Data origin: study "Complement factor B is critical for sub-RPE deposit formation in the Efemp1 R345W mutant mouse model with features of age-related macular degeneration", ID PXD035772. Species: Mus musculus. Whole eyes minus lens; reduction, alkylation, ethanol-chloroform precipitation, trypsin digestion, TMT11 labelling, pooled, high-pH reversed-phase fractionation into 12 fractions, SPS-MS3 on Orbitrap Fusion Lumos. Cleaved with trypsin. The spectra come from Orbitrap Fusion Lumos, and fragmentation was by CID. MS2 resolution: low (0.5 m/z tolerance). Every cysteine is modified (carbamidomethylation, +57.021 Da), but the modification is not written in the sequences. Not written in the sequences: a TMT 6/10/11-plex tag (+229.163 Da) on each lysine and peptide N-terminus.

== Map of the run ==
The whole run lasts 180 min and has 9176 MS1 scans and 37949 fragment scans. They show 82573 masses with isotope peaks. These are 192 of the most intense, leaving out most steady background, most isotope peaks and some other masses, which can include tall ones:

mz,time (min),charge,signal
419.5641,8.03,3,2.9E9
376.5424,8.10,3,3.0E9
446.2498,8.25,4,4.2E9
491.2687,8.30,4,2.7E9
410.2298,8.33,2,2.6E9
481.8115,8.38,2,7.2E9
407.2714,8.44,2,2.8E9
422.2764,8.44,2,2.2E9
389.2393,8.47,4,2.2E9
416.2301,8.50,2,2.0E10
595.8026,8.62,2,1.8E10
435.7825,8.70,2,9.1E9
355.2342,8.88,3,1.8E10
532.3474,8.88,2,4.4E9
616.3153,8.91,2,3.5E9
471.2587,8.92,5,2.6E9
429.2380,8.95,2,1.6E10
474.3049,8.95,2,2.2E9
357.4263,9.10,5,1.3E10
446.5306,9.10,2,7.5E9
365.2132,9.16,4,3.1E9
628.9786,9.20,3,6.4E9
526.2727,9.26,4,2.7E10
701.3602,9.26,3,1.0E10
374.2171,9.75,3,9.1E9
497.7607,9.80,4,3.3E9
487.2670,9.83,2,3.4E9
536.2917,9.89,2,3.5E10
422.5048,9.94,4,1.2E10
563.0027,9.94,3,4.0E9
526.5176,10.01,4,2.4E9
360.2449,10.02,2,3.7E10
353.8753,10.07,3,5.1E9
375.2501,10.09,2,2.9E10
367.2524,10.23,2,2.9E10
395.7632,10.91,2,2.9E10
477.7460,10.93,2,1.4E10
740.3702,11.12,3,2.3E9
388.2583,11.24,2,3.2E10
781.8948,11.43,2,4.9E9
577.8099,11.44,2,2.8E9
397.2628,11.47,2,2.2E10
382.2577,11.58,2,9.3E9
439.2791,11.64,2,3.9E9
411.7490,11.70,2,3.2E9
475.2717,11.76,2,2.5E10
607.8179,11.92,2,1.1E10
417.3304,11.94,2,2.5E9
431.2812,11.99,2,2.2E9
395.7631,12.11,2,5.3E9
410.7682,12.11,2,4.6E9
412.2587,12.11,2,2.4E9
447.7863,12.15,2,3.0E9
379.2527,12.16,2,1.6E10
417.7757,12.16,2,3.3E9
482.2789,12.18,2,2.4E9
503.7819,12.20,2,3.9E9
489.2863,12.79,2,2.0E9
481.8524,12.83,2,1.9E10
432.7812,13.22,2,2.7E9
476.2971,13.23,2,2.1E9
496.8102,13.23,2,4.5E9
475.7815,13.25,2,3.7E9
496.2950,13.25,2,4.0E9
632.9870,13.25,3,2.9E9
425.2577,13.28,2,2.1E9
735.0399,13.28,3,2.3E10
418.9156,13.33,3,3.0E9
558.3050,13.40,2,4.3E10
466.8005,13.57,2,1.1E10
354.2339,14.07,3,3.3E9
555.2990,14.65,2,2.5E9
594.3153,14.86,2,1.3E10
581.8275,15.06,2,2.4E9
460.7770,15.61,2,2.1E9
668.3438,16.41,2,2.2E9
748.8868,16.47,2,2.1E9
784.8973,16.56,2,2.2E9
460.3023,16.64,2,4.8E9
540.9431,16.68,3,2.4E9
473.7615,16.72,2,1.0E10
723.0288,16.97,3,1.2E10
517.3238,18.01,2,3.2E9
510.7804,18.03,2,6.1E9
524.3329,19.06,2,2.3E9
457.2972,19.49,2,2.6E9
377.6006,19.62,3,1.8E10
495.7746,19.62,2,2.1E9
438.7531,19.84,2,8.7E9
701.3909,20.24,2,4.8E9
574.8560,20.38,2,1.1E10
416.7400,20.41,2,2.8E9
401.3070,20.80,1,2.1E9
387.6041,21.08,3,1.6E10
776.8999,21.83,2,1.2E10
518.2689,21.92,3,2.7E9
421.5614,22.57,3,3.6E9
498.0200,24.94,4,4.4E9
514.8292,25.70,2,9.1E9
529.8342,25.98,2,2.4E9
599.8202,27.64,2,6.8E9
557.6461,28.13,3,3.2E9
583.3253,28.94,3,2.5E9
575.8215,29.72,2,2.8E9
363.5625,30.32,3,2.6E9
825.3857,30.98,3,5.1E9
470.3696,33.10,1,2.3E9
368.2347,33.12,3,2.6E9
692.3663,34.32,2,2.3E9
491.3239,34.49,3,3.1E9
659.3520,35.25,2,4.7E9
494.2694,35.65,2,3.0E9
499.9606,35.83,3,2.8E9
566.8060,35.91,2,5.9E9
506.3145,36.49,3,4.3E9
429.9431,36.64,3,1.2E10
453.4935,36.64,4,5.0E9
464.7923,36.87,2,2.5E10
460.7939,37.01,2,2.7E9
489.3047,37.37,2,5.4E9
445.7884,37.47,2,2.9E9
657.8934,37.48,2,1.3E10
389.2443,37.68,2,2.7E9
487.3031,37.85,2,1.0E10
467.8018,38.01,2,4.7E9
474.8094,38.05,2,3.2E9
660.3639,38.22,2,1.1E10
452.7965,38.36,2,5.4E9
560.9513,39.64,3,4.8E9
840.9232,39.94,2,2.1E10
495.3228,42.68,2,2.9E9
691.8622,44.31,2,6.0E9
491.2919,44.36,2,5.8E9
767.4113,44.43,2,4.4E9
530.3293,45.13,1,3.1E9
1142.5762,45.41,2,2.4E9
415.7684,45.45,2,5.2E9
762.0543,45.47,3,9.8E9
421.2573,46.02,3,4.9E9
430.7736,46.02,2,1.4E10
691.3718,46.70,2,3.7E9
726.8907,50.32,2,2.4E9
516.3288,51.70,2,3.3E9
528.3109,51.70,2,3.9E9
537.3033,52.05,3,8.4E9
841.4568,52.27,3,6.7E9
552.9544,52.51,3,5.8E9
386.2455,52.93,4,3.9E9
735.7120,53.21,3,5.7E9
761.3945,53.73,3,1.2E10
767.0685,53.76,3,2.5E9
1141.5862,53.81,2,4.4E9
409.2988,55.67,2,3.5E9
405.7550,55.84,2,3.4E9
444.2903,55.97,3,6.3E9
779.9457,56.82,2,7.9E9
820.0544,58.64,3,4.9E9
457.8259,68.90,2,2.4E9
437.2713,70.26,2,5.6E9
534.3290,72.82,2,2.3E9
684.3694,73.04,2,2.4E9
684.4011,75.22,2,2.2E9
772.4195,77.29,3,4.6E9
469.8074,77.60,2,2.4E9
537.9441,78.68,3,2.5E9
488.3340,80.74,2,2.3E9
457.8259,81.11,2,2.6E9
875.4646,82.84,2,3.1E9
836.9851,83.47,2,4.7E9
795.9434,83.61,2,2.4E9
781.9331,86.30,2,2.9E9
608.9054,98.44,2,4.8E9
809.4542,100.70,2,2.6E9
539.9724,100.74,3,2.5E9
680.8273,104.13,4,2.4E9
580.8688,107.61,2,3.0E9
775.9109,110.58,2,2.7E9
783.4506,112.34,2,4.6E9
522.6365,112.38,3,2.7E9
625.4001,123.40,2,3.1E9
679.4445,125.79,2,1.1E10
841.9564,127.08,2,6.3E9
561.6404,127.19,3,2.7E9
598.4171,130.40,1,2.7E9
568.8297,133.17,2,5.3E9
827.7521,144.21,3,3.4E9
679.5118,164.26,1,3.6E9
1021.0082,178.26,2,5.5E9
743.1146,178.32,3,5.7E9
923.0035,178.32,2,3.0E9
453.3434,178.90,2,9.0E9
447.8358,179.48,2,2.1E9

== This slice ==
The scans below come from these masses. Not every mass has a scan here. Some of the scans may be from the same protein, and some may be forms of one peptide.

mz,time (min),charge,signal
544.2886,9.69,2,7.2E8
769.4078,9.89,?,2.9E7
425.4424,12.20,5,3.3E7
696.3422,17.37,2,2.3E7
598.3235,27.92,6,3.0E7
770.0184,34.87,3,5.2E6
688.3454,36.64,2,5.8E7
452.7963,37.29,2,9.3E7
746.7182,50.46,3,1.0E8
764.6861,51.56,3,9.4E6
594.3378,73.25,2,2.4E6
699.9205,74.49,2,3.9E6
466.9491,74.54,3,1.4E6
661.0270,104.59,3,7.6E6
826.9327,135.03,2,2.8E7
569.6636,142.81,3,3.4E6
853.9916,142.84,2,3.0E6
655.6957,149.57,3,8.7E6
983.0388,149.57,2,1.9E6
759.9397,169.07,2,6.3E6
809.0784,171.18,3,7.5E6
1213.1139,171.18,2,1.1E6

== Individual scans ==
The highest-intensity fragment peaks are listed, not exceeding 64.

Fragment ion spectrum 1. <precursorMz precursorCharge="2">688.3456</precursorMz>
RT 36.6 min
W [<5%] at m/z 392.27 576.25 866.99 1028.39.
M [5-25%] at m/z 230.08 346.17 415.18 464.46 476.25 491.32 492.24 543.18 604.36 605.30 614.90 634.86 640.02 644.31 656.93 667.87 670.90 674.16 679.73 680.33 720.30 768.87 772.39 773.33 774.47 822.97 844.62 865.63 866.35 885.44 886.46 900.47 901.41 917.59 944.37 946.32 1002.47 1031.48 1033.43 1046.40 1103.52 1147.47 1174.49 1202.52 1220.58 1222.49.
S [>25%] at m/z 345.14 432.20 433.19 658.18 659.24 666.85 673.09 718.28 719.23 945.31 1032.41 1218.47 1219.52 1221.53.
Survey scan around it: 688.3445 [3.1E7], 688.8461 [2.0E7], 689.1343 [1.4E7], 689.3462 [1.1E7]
Peak labels: y4 432.20; y6 +PE 658.18; y7 +N 772.39; y8 +Q 900.47; y9 +M 1031.48; b1 +D 345.14; b2 +M 476.25; b3 +Q 604.36; b4 +N 718.28; b6 +PE 944.37; y4-NH3 415.18; b7-NH3 1028.39; a3 576.25; b3 13C 605.30
Proposed peptide: DMQNPETGVR
Match probability: 98%
Protein: Regulator of G-protein signaling 9 (Rgs9, O54828)

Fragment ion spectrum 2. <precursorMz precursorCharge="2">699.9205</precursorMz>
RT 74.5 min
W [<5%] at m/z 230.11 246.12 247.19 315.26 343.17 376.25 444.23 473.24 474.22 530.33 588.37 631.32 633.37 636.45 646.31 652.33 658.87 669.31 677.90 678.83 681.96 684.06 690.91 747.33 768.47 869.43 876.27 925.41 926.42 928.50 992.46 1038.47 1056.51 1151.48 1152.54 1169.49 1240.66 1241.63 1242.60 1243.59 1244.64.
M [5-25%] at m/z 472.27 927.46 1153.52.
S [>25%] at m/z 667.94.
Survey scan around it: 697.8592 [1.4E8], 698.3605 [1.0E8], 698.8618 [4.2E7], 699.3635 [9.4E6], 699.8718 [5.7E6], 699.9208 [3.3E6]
Peak labels: y1 +K 376.25; y2 +P 473.24; y3 +G 530.33; y4 +T 631.32; y8 927.46; y9 +E 1056.51; b1 +L 343.17; b2 +E 472.27; b7 869.43; b8 +G 926.42; a2 444.23; a5 669.31; precursor-H2O(2+) 690.91; y8 13C 928.50
Proposed peptide: LEPGAATGPK
Match probability: 99%
Protein: Membrane-associated phosphatidylinositol transfer protein 2 (Pitpnm2, Q6ZPQ6)

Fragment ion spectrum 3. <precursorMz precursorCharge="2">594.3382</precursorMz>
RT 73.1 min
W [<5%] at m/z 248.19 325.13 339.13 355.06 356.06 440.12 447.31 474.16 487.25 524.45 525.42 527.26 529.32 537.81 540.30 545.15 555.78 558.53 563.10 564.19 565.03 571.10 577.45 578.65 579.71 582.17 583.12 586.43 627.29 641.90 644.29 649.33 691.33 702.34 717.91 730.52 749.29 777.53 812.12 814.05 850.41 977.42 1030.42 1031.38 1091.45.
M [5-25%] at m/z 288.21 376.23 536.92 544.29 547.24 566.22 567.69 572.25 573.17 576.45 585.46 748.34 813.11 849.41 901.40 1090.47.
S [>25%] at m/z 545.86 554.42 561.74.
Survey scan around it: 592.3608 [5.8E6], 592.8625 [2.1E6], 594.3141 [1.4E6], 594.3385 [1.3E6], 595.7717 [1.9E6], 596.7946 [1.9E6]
Peak labels: nothing assigned
Proposed peptide: unassigned

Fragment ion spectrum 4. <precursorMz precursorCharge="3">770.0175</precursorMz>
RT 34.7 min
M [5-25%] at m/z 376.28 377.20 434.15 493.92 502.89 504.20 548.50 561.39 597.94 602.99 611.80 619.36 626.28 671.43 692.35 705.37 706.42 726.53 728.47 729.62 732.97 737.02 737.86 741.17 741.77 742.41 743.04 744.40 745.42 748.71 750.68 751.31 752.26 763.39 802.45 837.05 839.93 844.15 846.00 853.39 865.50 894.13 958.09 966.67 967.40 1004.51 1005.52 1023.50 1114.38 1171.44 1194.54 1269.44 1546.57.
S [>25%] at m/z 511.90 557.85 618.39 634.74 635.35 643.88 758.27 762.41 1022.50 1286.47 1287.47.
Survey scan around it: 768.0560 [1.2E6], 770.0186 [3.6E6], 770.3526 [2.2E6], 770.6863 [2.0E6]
Peak labels: y1 +K 376.28; y2 +Q 504.20; y3 +G 561.39; y4 +G 618.39; y5 +S 705.37; y6 +G 762.41; y8 +PY 1022.50; y8(2+) 511.90; y10 +GD 1194.54; y10(2+) 597.94; y11(2+) +M[Oxidation] 671.43; y12(2+) +N 728.47; b7 853.39; b8 +N 967.40; b9 +M[Oxidation] 1114.38; b9(2+) 557.85; b10 +G 1171.44; b11 +D 1286.47; b11(2+) 643.88; b12(2+) +P 692.35; b13 +Y 1546.57; b14(2+) +G 802.45; b15(2+) +S 846.00; y6-H2O 744.40; y8-H2O 1004.51; b11-NH3 1269.44; b11-H2O(2+) 634.74; b15-H2O(2+) 837.05; b16-H2O(2+) 865.50; y4 13C 619.36; y6 13C 763.39; y8 13C 1023.50; b11 13C 1287.47
Proposed peptide: M[Dioxidation]GGGGTMNM[Oxidation]GDPYGSGGQK
Match probability: 55%
Lower-ranked matches: MGGGGTM[Dioxidation]NM[Oxidation]GDPYGSGGQK [25%]; another sequence or form [20%]
Protein: Splicing factor, proline- and glutamine-rich (Sfpq, Q8VIJ6)

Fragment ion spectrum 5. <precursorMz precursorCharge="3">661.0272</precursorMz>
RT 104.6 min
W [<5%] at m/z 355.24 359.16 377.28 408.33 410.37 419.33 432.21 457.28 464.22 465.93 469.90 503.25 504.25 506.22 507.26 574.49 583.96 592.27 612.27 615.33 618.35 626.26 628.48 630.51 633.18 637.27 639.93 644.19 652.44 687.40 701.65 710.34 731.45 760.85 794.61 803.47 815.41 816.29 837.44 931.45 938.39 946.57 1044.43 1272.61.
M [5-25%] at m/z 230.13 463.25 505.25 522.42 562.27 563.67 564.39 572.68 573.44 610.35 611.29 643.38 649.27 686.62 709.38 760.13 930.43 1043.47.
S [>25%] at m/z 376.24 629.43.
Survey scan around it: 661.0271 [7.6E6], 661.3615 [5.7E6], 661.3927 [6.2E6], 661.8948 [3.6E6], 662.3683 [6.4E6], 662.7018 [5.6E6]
Peak labels: y1 +K 376.24; y2 +S 463.25; y3 +M[Oxidation] 610.35; y4 +V 709.38; y4(2+) 355.24; y5 +Q 837.44; y5(2+) 419.33; y6 +T 938.39; y6(2+) 469.90; y8(2+) +DI 583.96; b1 +E 359.16; b4 +AAN 615.33; b6 +TV 815.41; b7 +D 930.43; b7(2+) 465.93; b8 +I 1043.47; b8(2+) 522.42; b9(2+) +T 572.68; b10 +Q 1272.61; b11(2+) +V 686.62; b12(2+) +M[Oxidation] 760.13; y1 13C 377.28; y2 13C 464.22; y3 13C 611.29; y4 13C 710.34; b6 13C 816.29; b8 13C 1044.43
Proposed peptide: EAANTVDITQVM[Oxidation]SK
Match probability: 99%
Protein: a variant or close relative of Regulator of G-protein signaling 9 (Rgs9, O54828)

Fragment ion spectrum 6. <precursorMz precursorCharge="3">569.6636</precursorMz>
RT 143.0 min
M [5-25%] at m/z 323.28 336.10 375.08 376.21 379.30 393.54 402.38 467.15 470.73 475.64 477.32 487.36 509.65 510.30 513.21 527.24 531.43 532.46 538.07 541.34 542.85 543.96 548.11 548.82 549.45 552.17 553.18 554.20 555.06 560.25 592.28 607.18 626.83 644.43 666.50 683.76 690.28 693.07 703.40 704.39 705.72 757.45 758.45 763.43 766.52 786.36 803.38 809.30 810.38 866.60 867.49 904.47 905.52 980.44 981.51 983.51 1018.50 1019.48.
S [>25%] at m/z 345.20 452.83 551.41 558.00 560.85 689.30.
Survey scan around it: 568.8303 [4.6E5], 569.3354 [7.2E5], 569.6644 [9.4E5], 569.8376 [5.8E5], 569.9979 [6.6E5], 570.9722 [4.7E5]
Peak labels: y1 +K 376.21; y2 +T 477.32; y3 +D 592.28; y4 +P 689.30; y4(2+) 345.20; y5 +N 803.38; y5(2+) 402.38; y6(2+) +M[Oxidation] 475.64; b4 644.43; b5 +L 757.45; b5(2+) 379.30; b6 +M[Oxidation] 904.47; b6(2+) 452.83; b7 +N 1018.50; b7(2+) 509.65; b8(2+) +P 558.00; b10(2+) +DT 666.50; b8-H2O(2+) 549.45; y4 13C 690.28; b5 13C 758.45; b6 13C 905.52; b7 13C 1019.48
Proposed peptide: SLTLLM[Oxidation]NPDTK
Match probability: 99%
Protein: Ceruloplasmin (Cp, Q61147)

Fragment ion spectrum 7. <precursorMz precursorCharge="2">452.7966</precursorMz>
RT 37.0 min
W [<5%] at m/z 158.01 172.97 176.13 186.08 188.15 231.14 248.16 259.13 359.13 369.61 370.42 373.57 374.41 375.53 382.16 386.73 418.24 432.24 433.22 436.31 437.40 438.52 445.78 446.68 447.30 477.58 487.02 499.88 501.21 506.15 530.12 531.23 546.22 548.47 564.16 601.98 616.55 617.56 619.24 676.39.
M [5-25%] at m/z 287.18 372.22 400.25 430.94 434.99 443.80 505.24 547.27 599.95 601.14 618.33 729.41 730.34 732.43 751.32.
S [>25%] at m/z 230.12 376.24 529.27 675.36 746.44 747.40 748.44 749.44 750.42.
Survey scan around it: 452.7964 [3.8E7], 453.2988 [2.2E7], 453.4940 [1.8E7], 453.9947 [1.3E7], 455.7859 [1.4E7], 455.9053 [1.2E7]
Peak labels: nothing assigned
Proposed peptide: unidentified

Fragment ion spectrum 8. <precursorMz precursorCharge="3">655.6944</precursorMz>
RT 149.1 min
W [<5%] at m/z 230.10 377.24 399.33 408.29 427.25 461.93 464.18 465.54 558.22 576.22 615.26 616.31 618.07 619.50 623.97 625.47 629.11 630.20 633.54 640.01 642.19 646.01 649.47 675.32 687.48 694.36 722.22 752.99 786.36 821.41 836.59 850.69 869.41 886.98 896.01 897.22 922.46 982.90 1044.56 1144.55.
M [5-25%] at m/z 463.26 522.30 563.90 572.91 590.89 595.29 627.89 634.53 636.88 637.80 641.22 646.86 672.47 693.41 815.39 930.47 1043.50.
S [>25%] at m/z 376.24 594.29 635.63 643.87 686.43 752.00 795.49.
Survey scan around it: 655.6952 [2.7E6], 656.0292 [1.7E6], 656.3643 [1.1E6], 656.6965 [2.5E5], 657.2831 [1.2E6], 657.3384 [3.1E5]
Against scan 5, this peptide measures about 16.00 Da lighter. The peaks in common include scan 5's b6, b7, b8, b8(2+), b9(2+), b11(2+), y1 and y2. Moved by the same mass, divided by the ion's charge: scan 5's b12(2+) to 752.00, y3 to 594.29, y4 to 693.41, y5 to 821.41, y6 to 922.46.
Peak labels: y1 +K 376.24; y2 +S 463.26; y3 +M 594.29; y4 +V 693.41; y5 +Q 821.41; y6 +T 922.46; y9(2+) +VDI 625.47; b4 615.26; b6 +TV 815.39; b7 +D 930.47; b8 +I 1043.50; b8(2+) 522.30; b9 +T 1144.55; b9(2+) 572.91; b11(2+) +QV 686.43; b12(2+) +M 752.00; b13(2+) +S 795.49; y4-H2O 675.32; b9-H2O(2+) 563.90; y1 13C 377.24; y2 13C 464.18; y3 13C 595.29; y4 13C 694.36; b8 13C 1044.56
Proposed peptide: EAANTVDITQVMSK
Match probability: 99%
Protein: a variant or close relative of Regulator of G-protein signaling 9 (Rgs9, O54828)

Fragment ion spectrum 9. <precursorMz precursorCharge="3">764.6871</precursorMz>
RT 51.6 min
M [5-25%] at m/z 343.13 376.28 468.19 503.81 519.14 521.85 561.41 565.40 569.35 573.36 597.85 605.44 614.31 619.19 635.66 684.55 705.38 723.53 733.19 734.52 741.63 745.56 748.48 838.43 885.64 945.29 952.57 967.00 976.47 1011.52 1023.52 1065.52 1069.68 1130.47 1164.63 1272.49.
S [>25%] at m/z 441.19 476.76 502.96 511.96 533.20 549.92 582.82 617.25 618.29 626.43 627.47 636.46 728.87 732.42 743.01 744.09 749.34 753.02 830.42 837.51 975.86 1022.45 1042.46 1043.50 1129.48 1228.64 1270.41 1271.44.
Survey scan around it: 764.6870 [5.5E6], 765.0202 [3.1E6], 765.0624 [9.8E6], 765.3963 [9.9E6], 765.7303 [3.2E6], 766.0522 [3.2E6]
Peak labels: y1 +K 376.28; y3 +GQ 561.41; y4 +G 618.29; y5 +S 705.38; y8 +PYG 1022.45; y8(2+) 511.96; y10(2+) +GD 597.85; b9(2+) 549.92; b11 +GD 1270.41; b11(2+) 635.66; b12(2+) +P 684.55; y9(2+) or b10-H2O(2+) 569.35; y4 13C 619.19; y8 13C 1023.52; b11 13C 1271.44
Proposed peptide: M[Oxidation]GGGGTM[Oxidation]NMGDPYGSGGQK
Match probability: 60%
Lower-ranked matches: M[Oxidation]GGGGTMNM[Oxidation]GDPYGSGGQK [25%]; MGGGGTM[Oxidation]NM[Oxidation]GDPYGSGGQK [10%]
Protein: Splicing factor, proline- and glutamine-rich (Sfpq, Q8VIJ6)

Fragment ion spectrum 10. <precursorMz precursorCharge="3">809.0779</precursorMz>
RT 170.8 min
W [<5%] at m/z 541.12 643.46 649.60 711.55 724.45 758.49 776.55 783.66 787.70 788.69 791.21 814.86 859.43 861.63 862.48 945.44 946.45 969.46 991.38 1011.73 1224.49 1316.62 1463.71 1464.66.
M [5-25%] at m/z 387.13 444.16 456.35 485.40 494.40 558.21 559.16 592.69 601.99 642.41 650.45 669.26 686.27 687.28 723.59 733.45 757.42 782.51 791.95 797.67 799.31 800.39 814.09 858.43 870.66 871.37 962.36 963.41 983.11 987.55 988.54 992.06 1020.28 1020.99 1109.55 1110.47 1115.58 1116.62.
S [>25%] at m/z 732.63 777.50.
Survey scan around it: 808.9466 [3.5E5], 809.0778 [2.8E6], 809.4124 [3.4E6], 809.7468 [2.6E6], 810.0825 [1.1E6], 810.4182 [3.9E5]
Peak labels: y3 +PDR 387.13; y4 +G 444.16; y5 +N 558.21; y6 +Q 686.27; y7 +L 799.31; y8 +Y 962.36; y9 +F 1109.55; b2 +LI 456.35; b4 +SV 642.41; b5 +D 757.42; b6 +T 858.43; b7 +E 987.55; b8 +Q 1115.58; b9(2+) +S 601.99; b10 +N 1316.62; b11 +F 1463.71; b11(2+) 732.63; b13(2+) +YL 870.66; b16(2+) +QNG 1020.28; y6-NH3 669.26; y8-NH3 945.44; b7-H2O 969.46; y5 13C 559.16; b4 13C 643.46; y6 13C 687.28; b5 13C 758.49; y7 13C 800.39; b6 13C 859.43; y8-NH3 13C 946.45; b7 13C 988.54; b8 13C 1116.62; b11 13C 1464.66
Proposed peptide: LISVDTEQSNFYLQNGPDR
Match probability: 99%
Protein: Ceruloplasmin (Cp, Q61147)

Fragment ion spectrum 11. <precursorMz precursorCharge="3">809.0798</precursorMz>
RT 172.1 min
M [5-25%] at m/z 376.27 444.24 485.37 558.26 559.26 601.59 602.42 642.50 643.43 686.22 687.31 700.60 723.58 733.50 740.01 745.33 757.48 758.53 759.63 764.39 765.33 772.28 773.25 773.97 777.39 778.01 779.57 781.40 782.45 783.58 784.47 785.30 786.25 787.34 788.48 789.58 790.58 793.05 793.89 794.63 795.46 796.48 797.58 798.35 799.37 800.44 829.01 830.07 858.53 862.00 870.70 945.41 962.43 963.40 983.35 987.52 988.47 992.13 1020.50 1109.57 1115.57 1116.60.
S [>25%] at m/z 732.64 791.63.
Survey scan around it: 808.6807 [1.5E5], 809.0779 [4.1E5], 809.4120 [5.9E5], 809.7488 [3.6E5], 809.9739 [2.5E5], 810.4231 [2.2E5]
Same precursor as scan 10. The peaks in common include that scan's b13(2+), b16(2+), y4, y5, y6, y7, y8 and y9.
Peak labels: y4 444.24; y5 +N 558.26; y6 +Q 686.22; y7 +L 799.37; y8 +Y 962.43; y9 +F 1109.57; y13(2+) 784.47; b4 642.50; b5 +D 757.48; b6 +T 858.53; b7 +E 987.52; b8 +Q 1115.57; b11(2+) +SNF 732.64; b13(2+) +YL 870.70; b16(2+) +QNG 1020.50; y7-H2O 781.40; y8-NH3 945.41; b11-H2O(2+) 723.58; y5 13C 559.26; y6 13C 687.31; y8 13C 963.40
Proposed peptide: LISVDTEQSNFYLQNGPDR
Match probability: 99%
Protein: Ceruloplasmin (Cp, Q61147)

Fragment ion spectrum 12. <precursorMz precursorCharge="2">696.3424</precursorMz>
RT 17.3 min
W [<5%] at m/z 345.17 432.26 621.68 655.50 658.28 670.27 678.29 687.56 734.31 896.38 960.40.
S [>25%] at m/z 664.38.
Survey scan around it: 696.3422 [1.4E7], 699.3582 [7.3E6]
Compared with scan 1, the neutral mass is about 15.99 Da heavier. Recurring here: scan 1's b1 and y4. Moved by the same mass: that scan's b4 to 734.31, b6 to 960.40.
Peak labels: y4 432.26; b1 +D 345.17; b4 +M[Oxidation]QN 734.31; b6 +PE 960.40
Proposed peptide: DM[Oxidation]QNPETGVR
Match probability: 90%
Protein: Regulator of G-protein signaling 9 (Rgs9, O54828)

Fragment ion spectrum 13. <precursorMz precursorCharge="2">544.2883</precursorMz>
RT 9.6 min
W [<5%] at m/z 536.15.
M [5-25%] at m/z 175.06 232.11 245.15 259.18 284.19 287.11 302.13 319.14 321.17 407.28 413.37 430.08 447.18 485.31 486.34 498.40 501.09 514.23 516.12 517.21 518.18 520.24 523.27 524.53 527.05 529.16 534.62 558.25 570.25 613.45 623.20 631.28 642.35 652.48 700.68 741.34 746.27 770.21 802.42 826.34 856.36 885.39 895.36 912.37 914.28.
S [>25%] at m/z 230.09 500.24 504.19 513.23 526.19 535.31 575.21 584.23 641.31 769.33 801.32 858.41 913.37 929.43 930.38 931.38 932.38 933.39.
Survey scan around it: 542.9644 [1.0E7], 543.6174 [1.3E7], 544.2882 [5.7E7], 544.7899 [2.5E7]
Peak labels: y1 +R 175.06; y3 +GS 319.14; y4 +Q 447.18; y6 +GA 575.21; y8 +PE 801.32; b1 +G 287.11; b3 +PE 513.23; b4 +G 570.25; b5 +A 641.31; b6 +Q 769.33; b7 +G 826.34; b8 +S 913.37; y2-NH3 245.15; y3-NH3 302.13; y4-NH3 430.08; y5-H2O 500.24; y6-NH3 558.25; b5-H2O 623.20; b8-H2O 895.36; a1 259.18; a3 485.31; a6 741.34; a8 885.39; precursor-H2O(2+) 535.31; b3 13C 514.23; b5 13C 642.35; b6 13C 770.21; y8 13C 802.42; b8 13C 914.28
Proposed peptide: GPEGAQGSR
Match probability: 99%
Protein: Collagen alpha-1(II) chain (Col2a1, P28481)

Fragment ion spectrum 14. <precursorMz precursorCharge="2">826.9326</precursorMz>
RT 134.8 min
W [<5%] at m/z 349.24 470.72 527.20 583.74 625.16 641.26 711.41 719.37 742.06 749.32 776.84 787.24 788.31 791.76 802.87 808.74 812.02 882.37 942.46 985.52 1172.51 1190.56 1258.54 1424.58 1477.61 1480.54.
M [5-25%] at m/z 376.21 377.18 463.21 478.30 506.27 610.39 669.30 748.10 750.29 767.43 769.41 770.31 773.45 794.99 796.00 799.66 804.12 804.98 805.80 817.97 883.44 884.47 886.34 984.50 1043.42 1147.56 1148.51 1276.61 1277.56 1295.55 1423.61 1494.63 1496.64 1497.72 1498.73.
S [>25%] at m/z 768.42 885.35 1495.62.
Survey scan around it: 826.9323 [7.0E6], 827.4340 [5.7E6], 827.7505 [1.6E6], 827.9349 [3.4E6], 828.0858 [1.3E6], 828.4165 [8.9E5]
Peak labels: y1 +K 376.21; y2 +S 463.21; y3 +F 610.39; y4 +T 711.41; y5 +G 768.42; y6 +D 883.44; y7 +T 984.50; y8 +Y 1147.56; y9 +E 1276.61; b1 +F 377.18; b2 +E 506.27; b3 +Y 669.30; b5 +TD 885.35; b6 +G 942.46; b7 +T 1043.42; b8 +F 1190.56; y9-H2O 1258.54; b8-H2O 1172.51; a1 349.24; a2 478.30; a3 641.26; precursor-H2O(2+) 817.97; y5 13C 769.41; y6 13C 884.47; b5 13C 886.34; y7 13C 985.52; y8 13C 1148.51
Proposed peptide: FEYTDGTFSK
Match probability: 99%
Protein: Ceruloplasmin (Cp, Q61147)

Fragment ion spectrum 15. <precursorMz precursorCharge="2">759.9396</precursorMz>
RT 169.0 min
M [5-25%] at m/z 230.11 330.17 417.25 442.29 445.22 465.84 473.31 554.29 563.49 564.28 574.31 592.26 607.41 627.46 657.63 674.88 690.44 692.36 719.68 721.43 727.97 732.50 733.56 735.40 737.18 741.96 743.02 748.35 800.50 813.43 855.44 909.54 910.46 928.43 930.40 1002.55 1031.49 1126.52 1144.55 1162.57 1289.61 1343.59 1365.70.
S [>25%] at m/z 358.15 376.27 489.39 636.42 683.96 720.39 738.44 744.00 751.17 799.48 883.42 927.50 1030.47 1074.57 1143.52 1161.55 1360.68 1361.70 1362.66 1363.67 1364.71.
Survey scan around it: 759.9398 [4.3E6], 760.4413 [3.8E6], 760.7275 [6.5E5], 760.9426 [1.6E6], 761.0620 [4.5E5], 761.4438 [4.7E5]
Peak labels: y1 +K 376.27; y2 +L 489.39; y3 +F 636.42; y4 +Y 799.48; y5 +Q 927.50; y6 +F 1074.57; y7 +S 1161.55; b1 +Q 358.15; b2 +S 445.22; b3 +F 592.26; b4 +Q 720.39; b5 +Y 883.42; b6 +F 1030.47; b7 +L 1143.52; y5-H2O 909.54; b3-H2O 574.31; b7-NH3 1126.52; a1 330.17; a2 417.25; a3 564.28; a4 692.36; a5 855.44; precursor-H2O(2+) 751.17; b4 13C 721.43; y4 13C 800.50; y5 13C 928.43; b6 13C 1031.49; y7 13C 1162.57
Proposed peptide: QSFQYFLK
Match probability: 99%
Protein: Regulator of G-protein signaling 9 (Rgs9, O54828)

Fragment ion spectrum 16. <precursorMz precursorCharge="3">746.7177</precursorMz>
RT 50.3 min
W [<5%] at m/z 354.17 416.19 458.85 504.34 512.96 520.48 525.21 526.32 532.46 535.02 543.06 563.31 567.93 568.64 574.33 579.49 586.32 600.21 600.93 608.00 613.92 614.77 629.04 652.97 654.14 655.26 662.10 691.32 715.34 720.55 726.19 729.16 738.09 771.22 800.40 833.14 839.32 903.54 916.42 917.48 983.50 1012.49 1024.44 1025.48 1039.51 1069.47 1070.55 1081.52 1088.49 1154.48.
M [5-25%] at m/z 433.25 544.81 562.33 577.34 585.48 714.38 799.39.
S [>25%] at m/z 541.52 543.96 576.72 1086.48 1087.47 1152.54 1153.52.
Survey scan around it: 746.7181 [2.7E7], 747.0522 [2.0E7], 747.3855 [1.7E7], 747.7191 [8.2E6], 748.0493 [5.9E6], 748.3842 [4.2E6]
Peak labels: y2 +GK 433.25; y3 +E 562.33; y7 916.42; y7(2+) 458.85; y9 +P[Oxidation]G 1086.48; y9(2+) 543.96; y10(2+) +A 579.49; y11(2+) +G 608.00; y13(2+) +PQ 720.55; b7 799.39; b9 +PQ 1024.44; b10 +G 1081.52; b10(2+) 541.52; b11 +A 1152.54; b11(2+) 576.72; y9-NH3 1069.47; a6 714.38; y3 13C 563.31; b7 13C 800.40; y7 13C 917.48; b9 13C 1025.48; y9-NH3 13C 1070.55; y9 13C 1087.47; b11 13C 1153.52
Proposed peptide: GETGPAGPQGAP[Oxidation]GPAGEEGK
Match probability: 75%
Lower-ranked matches: another sequence or form [25%]
Protein: Collagen alpha-1(II) chain (Col2a1, P28481), if the peptide is right

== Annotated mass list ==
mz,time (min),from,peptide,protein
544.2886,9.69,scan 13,GPEGAQGSR,Col2a1
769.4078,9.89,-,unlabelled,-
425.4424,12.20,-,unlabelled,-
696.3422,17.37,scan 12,DM[Oxidation]QNPETGVR,Rgs9
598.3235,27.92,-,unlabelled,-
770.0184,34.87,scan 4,M[Dioxidation]GGGGTMNM[Oxidation]GDPYGSGGQK (site uncertain),Sfpq
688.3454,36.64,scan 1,DMQNPETGVR,Rgs9
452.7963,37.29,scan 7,unlabelled,-
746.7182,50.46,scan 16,GETGPAGPQGAP[Oxidation]GPAGEEGK (uncertain),"Col2a1, if the peptide is right"
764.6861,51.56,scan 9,M[Oxidation]GGGGTM[Oxidation]NMGDPYGSGGQK (site uncertain),Sfpq
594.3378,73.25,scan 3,unlabelled,-
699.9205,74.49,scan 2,LEPGAATGPK,Pitpnm2
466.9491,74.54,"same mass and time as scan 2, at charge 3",LEPGAATGPK,Pitpnm2
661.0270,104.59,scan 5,EAANTVDITQVM[Oxidation]SK,a variant or close relative of Rgs9
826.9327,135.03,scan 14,FEYTDGTFSK,Cp
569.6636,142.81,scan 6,SLTLLM[Oxidation]NPDTK,Cp
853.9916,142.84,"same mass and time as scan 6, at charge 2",SLTLLM[Oxidation]NPDTK,Cp
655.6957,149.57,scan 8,EAANTVDITQVMSK,a variant or close relative of Rgs9
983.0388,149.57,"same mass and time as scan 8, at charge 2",EAANTVDITQVMSK,a variant or close relative of Rgs9
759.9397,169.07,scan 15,QSFQYFLK,Rgs9
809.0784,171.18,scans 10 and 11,LISVDTEQSNFYLQNGPDR,Cp
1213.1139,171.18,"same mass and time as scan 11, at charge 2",LISVDTEQSNFYLQNGPDR,Cp

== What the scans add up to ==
- Scans 1, 5, 8, 12 and 15: 3 peptides of Regulator of G-protein signaling 9 (Rgs9, O54828) or of its close relatives.
- Scans 6, 10, 11 and 14: 3 peptides of Ceruloplasmin (Cp, Q61147). These scans cover residues 44-62, 73-82 and 677-687 of its 1061 residues.